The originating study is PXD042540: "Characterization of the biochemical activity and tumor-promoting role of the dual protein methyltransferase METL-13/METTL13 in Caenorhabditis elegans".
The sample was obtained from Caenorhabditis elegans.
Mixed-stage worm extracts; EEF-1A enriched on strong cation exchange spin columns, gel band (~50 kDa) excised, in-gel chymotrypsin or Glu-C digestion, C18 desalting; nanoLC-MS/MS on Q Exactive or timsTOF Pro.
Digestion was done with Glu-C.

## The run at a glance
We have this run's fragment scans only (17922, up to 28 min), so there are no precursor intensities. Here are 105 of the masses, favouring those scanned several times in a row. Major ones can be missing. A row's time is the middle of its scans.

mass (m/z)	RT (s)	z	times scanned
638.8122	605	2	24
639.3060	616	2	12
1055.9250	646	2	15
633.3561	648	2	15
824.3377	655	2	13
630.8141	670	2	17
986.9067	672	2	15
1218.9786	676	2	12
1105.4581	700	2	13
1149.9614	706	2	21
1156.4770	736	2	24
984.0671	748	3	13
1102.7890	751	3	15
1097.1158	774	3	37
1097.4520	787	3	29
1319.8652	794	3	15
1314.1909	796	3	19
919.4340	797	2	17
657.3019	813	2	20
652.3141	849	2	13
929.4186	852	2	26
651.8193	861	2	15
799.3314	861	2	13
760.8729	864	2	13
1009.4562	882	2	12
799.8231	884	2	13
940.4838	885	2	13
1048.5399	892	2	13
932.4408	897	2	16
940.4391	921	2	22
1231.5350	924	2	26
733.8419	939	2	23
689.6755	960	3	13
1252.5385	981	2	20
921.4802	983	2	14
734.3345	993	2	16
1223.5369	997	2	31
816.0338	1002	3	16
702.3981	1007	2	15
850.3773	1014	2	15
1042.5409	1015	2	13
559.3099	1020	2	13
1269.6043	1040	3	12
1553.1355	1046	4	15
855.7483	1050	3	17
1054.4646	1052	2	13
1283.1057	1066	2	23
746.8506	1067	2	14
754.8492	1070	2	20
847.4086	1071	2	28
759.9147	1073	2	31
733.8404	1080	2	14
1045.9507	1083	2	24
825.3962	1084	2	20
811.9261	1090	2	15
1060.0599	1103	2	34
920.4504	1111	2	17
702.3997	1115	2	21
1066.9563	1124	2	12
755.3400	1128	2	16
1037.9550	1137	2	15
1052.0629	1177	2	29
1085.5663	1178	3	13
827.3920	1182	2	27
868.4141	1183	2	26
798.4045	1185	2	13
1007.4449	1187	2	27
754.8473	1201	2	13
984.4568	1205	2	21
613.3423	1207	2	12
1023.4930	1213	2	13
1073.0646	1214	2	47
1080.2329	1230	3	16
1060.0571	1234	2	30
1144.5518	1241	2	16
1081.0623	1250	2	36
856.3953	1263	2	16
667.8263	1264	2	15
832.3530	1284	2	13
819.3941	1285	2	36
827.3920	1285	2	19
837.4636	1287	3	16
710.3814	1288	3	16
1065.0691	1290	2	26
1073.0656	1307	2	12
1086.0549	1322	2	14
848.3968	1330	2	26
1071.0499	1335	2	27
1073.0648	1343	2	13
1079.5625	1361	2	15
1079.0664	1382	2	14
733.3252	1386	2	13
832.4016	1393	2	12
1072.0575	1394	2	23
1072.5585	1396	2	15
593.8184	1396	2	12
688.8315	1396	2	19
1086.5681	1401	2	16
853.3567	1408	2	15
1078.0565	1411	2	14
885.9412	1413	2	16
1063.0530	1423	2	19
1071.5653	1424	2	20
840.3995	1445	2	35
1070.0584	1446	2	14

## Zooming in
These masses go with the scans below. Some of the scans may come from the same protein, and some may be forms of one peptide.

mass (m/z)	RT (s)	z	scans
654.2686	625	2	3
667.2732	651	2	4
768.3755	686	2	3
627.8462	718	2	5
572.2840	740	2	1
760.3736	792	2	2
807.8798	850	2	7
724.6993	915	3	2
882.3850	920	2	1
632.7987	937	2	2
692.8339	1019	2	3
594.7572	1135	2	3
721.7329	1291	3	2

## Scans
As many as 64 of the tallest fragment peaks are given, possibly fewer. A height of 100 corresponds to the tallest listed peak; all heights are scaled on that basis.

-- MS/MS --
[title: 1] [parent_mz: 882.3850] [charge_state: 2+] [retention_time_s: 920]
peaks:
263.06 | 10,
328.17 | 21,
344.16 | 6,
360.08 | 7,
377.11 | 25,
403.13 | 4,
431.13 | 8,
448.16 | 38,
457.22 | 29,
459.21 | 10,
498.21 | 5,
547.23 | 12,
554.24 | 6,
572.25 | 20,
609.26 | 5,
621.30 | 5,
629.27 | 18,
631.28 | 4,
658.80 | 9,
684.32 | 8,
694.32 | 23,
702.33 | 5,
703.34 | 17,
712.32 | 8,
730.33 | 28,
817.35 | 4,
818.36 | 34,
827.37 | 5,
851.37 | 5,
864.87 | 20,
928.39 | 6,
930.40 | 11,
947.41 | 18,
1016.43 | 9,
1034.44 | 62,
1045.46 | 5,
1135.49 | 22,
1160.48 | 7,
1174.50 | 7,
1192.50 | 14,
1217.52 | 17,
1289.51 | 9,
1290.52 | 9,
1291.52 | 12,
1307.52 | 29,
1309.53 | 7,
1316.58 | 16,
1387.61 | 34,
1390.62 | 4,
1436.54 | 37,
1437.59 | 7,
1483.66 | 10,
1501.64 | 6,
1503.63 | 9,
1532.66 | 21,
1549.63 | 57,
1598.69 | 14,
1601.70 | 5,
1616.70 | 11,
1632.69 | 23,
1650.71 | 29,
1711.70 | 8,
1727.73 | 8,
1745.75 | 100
Likeliest peptide: (+42.01)-ATLEDGTSEDRVANDE (0.99)
Interpreted peaks:
448.16: y4
547.23: y5
703.34: y6
818.36: y7
947.41: y8
1034.44: y9
1135.49: y10
1192.50: y11
1307.52: y12
1436.54: y13
1549.63: y14
1650.71: y15
457.22: b4
572.25: b5
629.27: b6
730.33: b7
817.35: b8
1217.52: b11
609.26: b11^2
1316.58: b12
658.80: b12^2
1387.61: b13
694.32: b13^2
1501.64: b14
1616.70: b15
1016.43: y9-18
1174.50: y11-18
1289.51: y12-18
1290.52: y12-17
1532.66: y14-17
1632.69: y15-18
554.24: b5-18
712.32: b7-18
928.39: b9-18
1483.66: b14-18
1598.69: b15-18
702.33: a7
459.21: internal-TLED
1291.52: y12-17+i

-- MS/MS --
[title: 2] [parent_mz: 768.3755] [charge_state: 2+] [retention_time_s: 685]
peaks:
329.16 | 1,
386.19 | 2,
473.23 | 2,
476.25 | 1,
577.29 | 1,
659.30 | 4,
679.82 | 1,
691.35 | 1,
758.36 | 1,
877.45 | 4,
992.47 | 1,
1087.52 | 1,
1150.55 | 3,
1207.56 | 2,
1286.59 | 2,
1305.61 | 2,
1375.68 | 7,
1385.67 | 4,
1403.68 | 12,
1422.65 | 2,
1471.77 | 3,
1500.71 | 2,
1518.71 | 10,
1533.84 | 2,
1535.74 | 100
Likeliest peptide: ISM(+15.99)KTNSVDASGPVN (0.99)
Interpreted peaks:
473.23: y5
659.30: y7
758.36: y8
1422.65: y14
476.25: b4
577.29: b5
691.35: b6
877.45: b8
992.47: b9
1150.55: b11
1207.56: b12
1403.68: b14
1286.59: b13-18
1385.67: b14-18
1375.68: a14
1535.74: prec

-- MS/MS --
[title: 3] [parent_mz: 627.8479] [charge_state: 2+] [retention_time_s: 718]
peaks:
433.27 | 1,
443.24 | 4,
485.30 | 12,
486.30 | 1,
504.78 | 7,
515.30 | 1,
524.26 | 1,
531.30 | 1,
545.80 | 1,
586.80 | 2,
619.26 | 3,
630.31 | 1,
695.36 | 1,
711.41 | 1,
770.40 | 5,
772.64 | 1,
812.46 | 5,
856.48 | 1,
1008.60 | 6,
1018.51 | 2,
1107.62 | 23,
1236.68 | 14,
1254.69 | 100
Likeliest peptide: KKEVPETPVVE (0.99)
Interpreted peaks:
443.24: y4
770.40: y7
485.30: b4
711.41: b6
812.46: b7
504.78: b9^2
1107.62: b10
545.80: b10-17^2
1254.69: prec
524.26: internal-PETPV

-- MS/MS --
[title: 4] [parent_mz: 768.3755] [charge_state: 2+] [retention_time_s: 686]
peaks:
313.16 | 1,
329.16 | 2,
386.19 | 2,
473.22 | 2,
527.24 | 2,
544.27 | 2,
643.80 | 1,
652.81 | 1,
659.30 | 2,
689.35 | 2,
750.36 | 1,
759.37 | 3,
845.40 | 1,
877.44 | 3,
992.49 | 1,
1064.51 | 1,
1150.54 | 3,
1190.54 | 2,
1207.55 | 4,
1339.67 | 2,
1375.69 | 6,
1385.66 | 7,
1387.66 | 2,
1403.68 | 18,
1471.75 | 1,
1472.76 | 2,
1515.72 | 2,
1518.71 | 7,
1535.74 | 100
The same precursor as scan 2 and at about the same time. Shared peaks include that scan's b8, b11, b14 and y7.
Likeliest peptide: ISM(+15.99)KTNSVDASGPVN (0.99)
Interpreted peaks:
544.27: y6
659.30: y7
845.40: y9
877.44: b8
1150.54: b11
652.81: b13^2
1403.68: b14
527.24: y6-17
1190.54: b12-17
643.80: b13-18^2
1385.66: b14-18
1375.69: a14
759.37: prec-18^2
1535.74: prec

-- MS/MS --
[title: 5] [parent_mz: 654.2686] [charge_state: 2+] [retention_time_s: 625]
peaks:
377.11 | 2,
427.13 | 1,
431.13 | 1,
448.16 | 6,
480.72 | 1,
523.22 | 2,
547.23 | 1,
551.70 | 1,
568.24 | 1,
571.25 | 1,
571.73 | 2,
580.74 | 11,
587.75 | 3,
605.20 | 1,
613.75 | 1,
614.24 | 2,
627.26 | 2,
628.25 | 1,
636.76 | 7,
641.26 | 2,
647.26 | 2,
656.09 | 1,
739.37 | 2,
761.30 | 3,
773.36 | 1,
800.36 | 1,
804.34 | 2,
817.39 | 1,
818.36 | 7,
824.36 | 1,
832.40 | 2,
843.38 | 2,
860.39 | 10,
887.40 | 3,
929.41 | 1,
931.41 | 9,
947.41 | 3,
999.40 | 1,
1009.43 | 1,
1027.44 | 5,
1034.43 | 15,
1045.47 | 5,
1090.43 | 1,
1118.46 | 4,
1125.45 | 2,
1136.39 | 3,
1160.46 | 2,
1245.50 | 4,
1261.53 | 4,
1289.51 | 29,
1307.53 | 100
Compared with scan 1, the neutral mass is about 456.23 Da lighter. Recurring here: scan 1's y5, y7, y8 and y9. Shifted by that mass: that scan's b15 to 1160.46 (b11 here).
Likeliest peptide: DGTSEDRVANDE (0.99)
Interpreted peaks:
547.23: y5
818.36: y7
947.41: y8
1034.43: y9
568.24: y10^2
605.20: b6
761.30: b7
860.39: b8
931.41: b9
1045.47: b10
523.22: b10^2
1160.46: b11
580.74: b11^2
800.36: y7-18
1118.46: y10-17
587.75: y11-18^2
1027.44: b10-18
571.73: b11-18^2
1307.53: prec

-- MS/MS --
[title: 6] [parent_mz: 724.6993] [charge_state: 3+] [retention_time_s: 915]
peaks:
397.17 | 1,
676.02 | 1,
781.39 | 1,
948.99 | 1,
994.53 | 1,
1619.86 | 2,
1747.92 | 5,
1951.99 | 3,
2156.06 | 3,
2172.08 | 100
Likeliest peptide: YGGFGAVNGKVEPDIRINHE (0.60)
Interpreted peaks:
1619.86: y14
1747.92: y16
1951.99: y18
2172.08: prec

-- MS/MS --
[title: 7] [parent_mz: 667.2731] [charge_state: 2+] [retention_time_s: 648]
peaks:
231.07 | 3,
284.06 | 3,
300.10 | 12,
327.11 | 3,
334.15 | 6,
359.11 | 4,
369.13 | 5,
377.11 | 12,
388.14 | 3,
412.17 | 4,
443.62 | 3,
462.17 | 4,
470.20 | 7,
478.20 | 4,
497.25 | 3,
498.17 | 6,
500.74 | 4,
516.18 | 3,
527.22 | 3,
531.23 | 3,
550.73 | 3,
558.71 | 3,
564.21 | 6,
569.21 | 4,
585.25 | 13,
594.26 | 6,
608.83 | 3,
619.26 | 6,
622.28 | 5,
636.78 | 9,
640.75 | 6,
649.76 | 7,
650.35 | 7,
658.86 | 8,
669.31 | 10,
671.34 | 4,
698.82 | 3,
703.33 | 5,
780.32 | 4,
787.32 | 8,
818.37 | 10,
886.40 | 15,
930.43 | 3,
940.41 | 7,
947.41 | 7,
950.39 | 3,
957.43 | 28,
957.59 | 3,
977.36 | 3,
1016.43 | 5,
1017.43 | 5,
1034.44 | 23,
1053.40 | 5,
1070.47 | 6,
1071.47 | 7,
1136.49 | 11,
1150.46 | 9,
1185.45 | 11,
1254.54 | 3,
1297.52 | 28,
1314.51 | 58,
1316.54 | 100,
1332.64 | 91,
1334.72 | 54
Against scan 5, the neutral mass is about 26.01 Da heavier. The peaks in common include scan 5's y7, y8 and y9. Moved by the same mass: scan 5's b7 to 787.32, b8 to 886.40, b9 to 957.43, b10 to 1071.47.
Likeliest peptide: (+26.02)-DGTSEDRVANDE (0.75)
Interpreted peaks:
703.33: y6
818.37: y7
947.41: y8
1034.44: y9
516.18: b5
787.32: b7
886.40: b8
957.43: b9
1071.47: b10
1016.43: y9-18
940.41: b9-17
527.22: b10-18^2
585.25: b11-17^2
1017.43: y9-18+i

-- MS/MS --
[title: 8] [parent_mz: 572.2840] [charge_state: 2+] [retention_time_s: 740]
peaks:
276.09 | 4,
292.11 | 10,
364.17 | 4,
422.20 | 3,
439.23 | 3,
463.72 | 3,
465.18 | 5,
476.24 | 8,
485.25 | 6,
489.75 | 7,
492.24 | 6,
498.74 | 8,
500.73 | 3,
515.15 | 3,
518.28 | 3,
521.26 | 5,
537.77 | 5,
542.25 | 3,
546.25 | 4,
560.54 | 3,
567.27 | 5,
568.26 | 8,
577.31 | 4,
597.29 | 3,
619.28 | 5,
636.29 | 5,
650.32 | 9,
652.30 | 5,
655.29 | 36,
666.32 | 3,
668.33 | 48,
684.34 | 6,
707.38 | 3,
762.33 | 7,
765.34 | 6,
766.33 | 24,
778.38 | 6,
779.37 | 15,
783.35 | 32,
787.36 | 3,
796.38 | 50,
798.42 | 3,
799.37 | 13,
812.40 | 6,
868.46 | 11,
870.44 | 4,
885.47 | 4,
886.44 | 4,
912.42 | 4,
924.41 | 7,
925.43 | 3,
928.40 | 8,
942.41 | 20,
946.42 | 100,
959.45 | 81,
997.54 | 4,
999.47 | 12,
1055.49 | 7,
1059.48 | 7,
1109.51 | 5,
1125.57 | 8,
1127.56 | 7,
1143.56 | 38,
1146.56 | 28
Likeliest peptide: ALYQTKYQE (0.99)
Interpreted peaks:
567.27: y4
668.33: y5
796.38: y6
959.45: y7
577.31: b5
868.46: b7
650.32: y5-18
778.38: y6-18
779.37: y6-17
942.41: y7-17
1055.49: y8-17
489.75: b8-18^2

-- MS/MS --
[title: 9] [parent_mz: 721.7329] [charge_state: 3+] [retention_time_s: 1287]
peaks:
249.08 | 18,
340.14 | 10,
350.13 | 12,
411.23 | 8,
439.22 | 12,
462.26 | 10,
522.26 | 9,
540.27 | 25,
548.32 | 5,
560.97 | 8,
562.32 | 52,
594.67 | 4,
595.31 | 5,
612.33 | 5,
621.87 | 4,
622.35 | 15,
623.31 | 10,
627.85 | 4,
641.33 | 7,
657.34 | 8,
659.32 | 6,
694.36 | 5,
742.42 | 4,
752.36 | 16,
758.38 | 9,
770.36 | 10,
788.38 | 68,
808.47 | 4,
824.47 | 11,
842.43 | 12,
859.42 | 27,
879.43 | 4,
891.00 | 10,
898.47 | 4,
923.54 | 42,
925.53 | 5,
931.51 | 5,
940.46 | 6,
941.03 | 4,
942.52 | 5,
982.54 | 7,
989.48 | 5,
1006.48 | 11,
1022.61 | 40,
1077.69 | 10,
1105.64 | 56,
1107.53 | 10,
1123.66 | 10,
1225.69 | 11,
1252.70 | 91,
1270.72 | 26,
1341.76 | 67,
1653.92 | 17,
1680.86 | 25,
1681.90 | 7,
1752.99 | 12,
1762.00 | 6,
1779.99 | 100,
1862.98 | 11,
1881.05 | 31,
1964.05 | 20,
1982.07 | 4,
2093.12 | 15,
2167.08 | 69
Likeliest peptide: unassigned

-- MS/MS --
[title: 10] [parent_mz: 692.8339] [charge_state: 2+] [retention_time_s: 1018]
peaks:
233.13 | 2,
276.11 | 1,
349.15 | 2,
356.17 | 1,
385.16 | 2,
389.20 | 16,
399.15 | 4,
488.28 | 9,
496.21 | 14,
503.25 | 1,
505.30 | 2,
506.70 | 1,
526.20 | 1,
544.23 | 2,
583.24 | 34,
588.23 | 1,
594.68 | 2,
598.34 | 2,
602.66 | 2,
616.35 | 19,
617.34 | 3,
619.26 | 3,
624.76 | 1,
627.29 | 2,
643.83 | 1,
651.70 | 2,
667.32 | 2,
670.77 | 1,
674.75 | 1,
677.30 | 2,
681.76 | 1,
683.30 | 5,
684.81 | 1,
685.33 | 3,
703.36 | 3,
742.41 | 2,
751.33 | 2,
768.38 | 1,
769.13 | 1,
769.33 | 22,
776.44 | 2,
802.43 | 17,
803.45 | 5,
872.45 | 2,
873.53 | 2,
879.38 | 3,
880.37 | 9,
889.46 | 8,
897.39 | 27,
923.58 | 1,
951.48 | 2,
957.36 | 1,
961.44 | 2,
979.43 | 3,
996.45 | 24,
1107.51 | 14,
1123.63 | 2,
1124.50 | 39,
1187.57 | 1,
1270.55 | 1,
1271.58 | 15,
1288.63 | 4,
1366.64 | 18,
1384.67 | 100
Likeliest peptide: IFQVQWSPHNE (0.99)
Interpreted peaks:
399.15: y3
496.21: y4
583.24: y5
769.33: y6
385.16: y6^2
897.39: y7
996.45: y8
1124.50: y9
1271.58: y10
488.28: b4
616.35: b5
802.43: b6
889.46: b7
751.33: y6-18
879.38: y7-18
880.37: y7-17
979.43: y8-17
627.29: y10-18^2
598.34: b5-18
872.45: b7-17
1384.67: prec

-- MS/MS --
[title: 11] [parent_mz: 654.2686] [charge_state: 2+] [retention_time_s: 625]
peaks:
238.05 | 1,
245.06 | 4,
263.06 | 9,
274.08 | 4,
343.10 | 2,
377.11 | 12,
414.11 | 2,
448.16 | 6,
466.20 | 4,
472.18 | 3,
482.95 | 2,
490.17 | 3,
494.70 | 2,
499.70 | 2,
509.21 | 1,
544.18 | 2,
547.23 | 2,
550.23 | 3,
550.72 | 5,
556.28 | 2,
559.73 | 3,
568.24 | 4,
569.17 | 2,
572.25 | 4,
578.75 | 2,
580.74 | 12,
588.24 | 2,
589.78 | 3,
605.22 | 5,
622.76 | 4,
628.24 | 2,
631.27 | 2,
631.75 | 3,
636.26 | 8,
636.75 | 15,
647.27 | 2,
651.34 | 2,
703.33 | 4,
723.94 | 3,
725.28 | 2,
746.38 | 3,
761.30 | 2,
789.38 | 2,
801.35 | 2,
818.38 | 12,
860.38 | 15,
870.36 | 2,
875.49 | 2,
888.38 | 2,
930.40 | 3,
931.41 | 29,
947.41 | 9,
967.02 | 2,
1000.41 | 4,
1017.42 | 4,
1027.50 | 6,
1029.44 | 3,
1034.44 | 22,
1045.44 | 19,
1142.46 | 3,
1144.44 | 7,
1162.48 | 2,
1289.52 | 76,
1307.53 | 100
Same precursor as scan 5 and at about the same time. Shared peaks include that scan's b8, b9, b11^2, y5, y7, y8, y9 and y10^2.
Likeliest peptide: DGTSEDRVANDE (0.99)
Interpreted peaks:
547.23: y5
703.33: y6
818.38: y7
947.41: y8
1034.44: y9
568.24: y10^2
490.17: b5
605.22: b6
761.30: b7
860.38: b8
931.41: b9
1045.44: b10
580.74: b11^2
930.40: y8-17
1017.42: y9-17
509.21: y9-17^2
559.73: y10-17^2
588.24: y11-17^2
1142.46: b11-18
1307.53: prec

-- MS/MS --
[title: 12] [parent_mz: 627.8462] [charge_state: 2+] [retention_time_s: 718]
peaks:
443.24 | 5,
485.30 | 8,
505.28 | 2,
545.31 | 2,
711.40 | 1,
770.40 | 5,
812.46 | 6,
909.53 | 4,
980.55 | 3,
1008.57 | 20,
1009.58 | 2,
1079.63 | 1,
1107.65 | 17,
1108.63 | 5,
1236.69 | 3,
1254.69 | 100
The same precursor as scan 3 and at about the same time. The peaks in common include scan 3's b4, b6, b7, b10 and y7.
Likeliest peptide: KKEVPETPVVE (0.99)
Interpreted peaks:
770.40: y7
485.30: b4
711.40: b6
812.46: b7
1008.57: b9
1107.65: b10
1254.69: prec

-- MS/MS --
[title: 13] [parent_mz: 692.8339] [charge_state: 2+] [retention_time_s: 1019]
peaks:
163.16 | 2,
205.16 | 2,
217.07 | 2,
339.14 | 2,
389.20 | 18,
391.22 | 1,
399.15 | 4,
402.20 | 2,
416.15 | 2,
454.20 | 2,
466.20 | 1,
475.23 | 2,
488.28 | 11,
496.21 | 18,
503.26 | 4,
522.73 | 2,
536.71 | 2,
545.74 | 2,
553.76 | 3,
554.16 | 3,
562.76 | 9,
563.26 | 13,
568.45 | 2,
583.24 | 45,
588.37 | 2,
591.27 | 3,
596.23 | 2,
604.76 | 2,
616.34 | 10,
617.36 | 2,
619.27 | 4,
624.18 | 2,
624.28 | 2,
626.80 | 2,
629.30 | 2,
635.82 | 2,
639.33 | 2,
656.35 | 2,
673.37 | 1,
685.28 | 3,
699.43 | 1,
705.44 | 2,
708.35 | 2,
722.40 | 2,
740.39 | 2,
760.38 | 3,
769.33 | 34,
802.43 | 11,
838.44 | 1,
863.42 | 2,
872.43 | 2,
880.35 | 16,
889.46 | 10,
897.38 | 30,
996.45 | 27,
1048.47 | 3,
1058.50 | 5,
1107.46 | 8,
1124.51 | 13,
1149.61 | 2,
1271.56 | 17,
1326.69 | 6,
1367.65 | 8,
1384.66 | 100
The same precursor as scan 10 and at about the same time. Shared peaks include that scan's b7, y4, y5, y6, y7, y8, y9 and y10.
Likeliest peptide: IFQVQWSPHNE (0.99)
Interpreted peaks:
496.21: y4
583.24: y5
769.33: y6
897.38: y7
996.45: y8
1124.51: y9
562.76: y9^2
1271.56: y10
488.28: b4
616.34: b5
802.43: b6
889.46: b7
880.35: y7-17
1107.46: y9-17
872.43: b7-17
553.76: b9-17^2
1384.66: prec
503.26: internal-FQVQ

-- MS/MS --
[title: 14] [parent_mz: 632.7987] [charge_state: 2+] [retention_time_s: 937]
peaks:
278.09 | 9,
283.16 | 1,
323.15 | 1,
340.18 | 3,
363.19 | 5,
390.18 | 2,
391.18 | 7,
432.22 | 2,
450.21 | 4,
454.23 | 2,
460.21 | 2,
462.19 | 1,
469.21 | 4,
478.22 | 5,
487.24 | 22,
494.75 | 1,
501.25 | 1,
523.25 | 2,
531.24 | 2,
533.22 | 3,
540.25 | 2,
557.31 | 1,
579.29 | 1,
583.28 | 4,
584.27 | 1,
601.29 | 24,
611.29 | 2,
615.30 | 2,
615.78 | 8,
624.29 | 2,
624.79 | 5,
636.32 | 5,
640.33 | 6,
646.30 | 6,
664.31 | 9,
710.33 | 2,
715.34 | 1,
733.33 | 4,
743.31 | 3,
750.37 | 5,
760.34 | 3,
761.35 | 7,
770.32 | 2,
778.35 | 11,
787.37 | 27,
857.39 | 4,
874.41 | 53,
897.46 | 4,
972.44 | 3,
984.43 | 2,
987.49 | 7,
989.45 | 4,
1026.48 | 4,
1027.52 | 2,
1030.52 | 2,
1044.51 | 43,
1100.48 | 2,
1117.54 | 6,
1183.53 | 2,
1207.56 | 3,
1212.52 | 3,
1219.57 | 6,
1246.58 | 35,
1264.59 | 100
Likeliest peptide: GYGLSWNPNKE (0.99)
Interpreted peaks:
487.24: y4
601.29: y5
787.37: y6
874.41: y7
987.49: y8
1044.51: y9
1207.56: y10
478.22: b5
664.31: b6
778.35: b7
989.45: b9
1117.54: b10
583.28: y5-18
584.27: y5-17
646.30: b6-18
760.34: b7-18
857.39: b8-18
636.32: a6
624.29: prec-17^2

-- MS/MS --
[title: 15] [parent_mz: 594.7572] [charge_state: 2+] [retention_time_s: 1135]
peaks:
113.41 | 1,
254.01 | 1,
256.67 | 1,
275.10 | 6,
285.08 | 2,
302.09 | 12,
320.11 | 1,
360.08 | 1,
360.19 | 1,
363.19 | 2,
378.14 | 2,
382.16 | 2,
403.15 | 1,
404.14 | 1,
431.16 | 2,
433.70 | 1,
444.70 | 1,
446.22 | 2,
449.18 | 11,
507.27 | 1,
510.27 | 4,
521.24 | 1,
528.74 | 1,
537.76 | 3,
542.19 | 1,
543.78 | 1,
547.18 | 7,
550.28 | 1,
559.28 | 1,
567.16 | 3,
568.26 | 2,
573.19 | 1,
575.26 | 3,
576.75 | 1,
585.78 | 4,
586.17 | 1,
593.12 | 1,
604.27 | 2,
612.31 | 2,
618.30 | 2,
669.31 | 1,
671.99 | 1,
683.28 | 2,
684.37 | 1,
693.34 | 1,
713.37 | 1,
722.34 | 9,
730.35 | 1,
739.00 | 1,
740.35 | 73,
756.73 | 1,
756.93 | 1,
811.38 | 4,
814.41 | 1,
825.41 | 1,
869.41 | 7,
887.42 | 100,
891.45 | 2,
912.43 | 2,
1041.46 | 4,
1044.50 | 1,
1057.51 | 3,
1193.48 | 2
Likeliest peptide: DWFFSKTEE (0.95)
Interpreted peaks:
740.35: y6
887.42: y7
449.18: b3
683.28: b5
811.38: b6
912.43: b7
1041.46: b8
521.24: b8^2
575.26: y5-18
722.34: y6-18
869.41: y7-18
528.74: y8-17^2
446.22: internal-SKTE

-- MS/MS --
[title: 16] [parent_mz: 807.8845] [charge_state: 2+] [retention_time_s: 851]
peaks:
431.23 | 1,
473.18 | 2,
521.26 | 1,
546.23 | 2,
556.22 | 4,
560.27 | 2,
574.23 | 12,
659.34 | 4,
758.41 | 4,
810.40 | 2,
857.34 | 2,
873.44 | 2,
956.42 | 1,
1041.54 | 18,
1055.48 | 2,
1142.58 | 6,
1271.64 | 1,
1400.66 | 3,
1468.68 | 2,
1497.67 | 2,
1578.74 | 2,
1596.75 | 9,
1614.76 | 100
Likeliest peptide: VDEETPADVVERQQ (0.99)
Interpreted peaks:
431.23: y3
560.27: y4
659.34: y5
758.41: y6
873.44: y7
1041.54: y9
521.26: y9^2
1142.58: y10
1271.64: y11
1400.66: y12
473.18: b4
574.23: b5
857.34: b8
956.42: b9
1055.48: b10
1468.68: b13
1497.67: y13-18
556.22: b5-18
546.23: a5

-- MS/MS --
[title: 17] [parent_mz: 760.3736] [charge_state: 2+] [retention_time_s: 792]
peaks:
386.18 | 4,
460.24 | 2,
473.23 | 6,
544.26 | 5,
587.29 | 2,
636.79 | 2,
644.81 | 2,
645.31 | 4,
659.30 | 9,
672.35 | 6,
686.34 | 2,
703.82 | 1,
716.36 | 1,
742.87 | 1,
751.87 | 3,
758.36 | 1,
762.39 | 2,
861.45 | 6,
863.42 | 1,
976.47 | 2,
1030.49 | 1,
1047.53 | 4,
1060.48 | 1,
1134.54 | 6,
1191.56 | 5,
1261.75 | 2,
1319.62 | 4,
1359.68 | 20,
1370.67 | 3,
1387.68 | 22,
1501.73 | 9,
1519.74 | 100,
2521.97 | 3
Against scan 2, the neutral mass is about 16.00 Da lighter. Recurring here: that scan's y5, y7 and y8. Moved by the same mass: scan 2's b8 to 861.45, b9 to 976.47, b11 to 1134.54, b12 to 1191.56, b14 to 1387.68.
Likeliest peptide: ISMKTNSVDASGPVN (0.99)
Interpreted peaks:
473.23: y5
544.26: y6
659.30: y7
758.36: y8
1060.48: y11
1319.62: y13
703.82: y14^2
762.39: b7
861.45: b8
976.47: b9
1047.53: b10
1134.54: b11
1191.56: b12
644.81: b13^2
1387.68: b14
1030.49: b10-17
587.29: b12-18^2
1370.67: b14-17
1359.68: a14
751.87: prec-17^2

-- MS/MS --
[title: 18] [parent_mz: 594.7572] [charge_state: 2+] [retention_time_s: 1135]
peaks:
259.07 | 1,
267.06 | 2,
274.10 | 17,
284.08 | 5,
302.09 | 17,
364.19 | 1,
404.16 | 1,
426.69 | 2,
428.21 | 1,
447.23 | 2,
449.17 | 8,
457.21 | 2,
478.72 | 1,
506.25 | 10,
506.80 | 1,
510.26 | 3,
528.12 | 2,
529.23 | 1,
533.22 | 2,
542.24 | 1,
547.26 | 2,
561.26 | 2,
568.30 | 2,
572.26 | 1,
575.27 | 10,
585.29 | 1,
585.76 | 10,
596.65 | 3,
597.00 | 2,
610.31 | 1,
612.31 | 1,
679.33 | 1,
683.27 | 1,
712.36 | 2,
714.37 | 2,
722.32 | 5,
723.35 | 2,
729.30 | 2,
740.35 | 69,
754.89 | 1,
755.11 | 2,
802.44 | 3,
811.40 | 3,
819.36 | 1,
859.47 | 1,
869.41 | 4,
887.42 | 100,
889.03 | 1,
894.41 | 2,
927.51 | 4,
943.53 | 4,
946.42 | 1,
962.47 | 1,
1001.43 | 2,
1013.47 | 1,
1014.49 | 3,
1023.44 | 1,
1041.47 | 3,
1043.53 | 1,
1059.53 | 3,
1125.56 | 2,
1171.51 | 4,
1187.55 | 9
The same precursor as scan 15 and at about the same time. The peaks in common include that scan's b3, b5, b8, y6 and y7.
Likeliest peptide: DWFFSKTEE (0.85)
Interpreted peaks:
506.25: y4
740.35: y6
887.42: y7
449.17: b3
683.27: b5
1041.47: b8
575.27: y5-18
869.41: y7-18
894.41: b7-18
1023.44: b8-18
1013.47: a8
585.76: prec-18^2

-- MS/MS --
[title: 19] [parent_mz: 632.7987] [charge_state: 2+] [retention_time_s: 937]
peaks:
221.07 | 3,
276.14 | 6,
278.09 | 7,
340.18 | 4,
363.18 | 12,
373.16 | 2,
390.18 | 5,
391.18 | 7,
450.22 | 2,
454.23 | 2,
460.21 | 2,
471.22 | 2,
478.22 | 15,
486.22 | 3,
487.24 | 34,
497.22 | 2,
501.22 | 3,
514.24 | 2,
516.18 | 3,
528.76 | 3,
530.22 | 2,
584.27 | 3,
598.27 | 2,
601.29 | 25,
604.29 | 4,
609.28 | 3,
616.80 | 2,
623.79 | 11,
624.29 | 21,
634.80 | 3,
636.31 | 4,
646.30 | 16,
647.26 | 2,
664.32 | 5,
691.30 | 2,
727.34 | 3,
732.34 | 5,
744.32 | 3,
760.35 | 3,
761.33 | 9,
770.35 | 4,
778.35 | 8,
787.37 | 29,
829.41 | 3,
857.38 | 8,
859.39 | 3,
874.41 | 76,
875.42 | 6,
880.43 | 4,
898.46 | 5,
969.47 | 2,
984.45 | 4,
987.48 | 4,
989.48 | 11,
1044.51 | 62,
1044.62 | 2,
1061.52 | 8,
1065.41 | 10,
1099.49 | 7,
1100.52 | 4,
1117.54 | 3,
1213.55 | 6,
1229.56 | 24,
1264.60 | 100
The same precursor as scan 14 and at about the same time. Shared peaks include scan 14's b7, b10, y4, y5, y6, y7, y8 and y9.
Likeliest peptide: GYGLSWNPNKE (0.99)
Interpreted peaks:
487.24: y4
601.29: y5
787.37: y6
874.41: y7
987.48: y8
1044.51: y9
604.29: y10^2
478.22: b5
664.32: b6
778.35: b7
875.42: b8
1117.54: b10
584.27: y5-17
770.35: y6-17
969.47: y8-18
514.24: y9-17^2
460.21: b5-18
646.30: b6-18
760.35: b7-18
761.33: b7-17
857.38: b8-18
1100.52: b10-17
636.31: a6
623.79: prec-18^2
624.29: prec-17^2
1264.60: prec

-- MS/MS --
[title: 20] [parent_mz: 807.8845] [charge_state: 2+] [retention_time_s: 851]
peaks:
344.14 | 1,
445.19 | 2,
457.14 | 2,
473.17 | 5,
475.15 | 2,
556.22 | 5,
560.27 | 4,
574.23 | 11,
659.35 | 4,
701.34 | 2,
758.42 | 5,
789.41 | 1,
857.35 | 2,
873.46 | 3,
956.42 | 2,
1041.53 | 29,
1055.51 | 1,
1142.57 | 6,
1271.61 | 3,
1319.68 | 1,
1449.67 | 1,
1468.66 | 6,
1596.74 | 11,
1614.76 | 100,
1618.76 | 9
Same precursor as scan 16 and at about the same time. Shared peaks include scan 16's b9, b13, y4, y5, y6, y9, y10 and y11.
Likeliest peptide: VDEETPADVVERQQ (0.99)
Interpreted peaks:
560.27: y4
659.35: y5
758.42: y6
1041.53: y9
1142.57: y10
1271.61: y11
574.23: b5
857.35: b8
956.42: b9
1468.66: b13
556.22: b5-18
1614.76: prec

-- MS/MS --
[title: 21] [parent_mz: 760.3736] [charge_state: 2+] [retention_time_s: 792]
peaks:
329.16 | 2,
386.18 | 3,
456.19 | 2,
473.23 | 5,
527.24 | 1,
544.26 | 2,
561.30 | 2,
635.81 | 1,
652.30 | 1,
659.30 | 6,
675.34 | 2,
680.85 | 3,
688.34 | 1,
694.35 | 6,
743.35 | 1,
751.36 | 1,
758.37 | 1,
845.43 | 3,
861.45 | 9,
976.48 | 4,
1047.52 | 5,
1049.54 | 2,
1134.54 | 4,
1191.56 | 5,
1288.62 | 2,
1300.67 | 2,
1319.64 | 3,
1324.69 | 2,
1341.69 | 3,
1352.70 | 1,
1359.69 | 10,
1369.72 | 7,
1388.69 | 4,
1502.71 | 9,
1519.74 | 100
The same precursor as scan 17 and at about the same time. Recurring here: that scan's b10, b11, b12, y5, y6, y7, y8 and y13.
Likeliest peptide: ISMKTNSVDASGPVN (0.99)
Interpreted peaks:
473.23: y5
544.26: y6
659.30: y7
758.37: y8
1319.64: y13
561.30: b5
675.34: b6
861.45: b8
976.48: b9
1047.52: b10
1134.54: b11
1191.56: b12
1288.62: b13
694.35: b14^2
527.24: y6-17
635.81: b13-18^2
751.36: prec-18^2
1519.74: prec

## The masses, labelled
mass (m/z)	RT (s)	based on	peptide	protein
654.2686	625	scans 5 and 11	DGTSEDRVANDE	lin-53
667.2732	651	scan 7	(+26.02)-DGTSEDRVANDE (uncertain)	lin-53, if the peptide is right
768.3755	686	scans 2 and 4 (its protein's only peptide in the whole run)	ISM(+15.99)KTNSVDASGPVN	inpp-1 (rests on one peptide)
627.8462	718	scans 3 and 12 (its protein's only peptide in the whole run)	KKEVPETPVVE	attf-2 (rests on one peptide)
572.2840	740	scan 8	ALYQTKYQE	-
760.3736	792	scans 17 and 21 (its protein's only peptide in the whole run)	ISMKTNSVDASGPVN	inpp-1 (rests on one peptide)
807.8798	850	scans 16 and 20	VDEETPADVVERQQ	lin-53
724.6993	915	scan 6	YGGFGAVNGKVEPDIRINHE (uncertain)	lin-53, if the peptide is right
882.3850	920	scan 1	(+42.01)-ATLEDGTSEDRVANDE	lin-53
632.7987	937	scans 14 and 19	GYGLSWNPNKE	lin-53
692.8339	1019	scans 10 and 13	IFQVQWSPHNE	lin-53
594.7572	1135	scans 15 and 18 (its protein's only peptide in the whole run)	DWFFSKTEE	KRT17 of Homo sapiens (or a close relative), a contaminant (rests on one peptide)
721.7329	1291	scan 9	not assigned	-

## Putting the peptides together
- Scans 1, 5, 10, 11, 13, 14, 16, 19 and 20: 5 peptides of Probable histone-binding protein lin-53 (lin-53, P90916). These scans cover residues 2-17, 175-185, 312-322 and 404-417 of its 417 residues. Scans 6 and 7 may belong here too.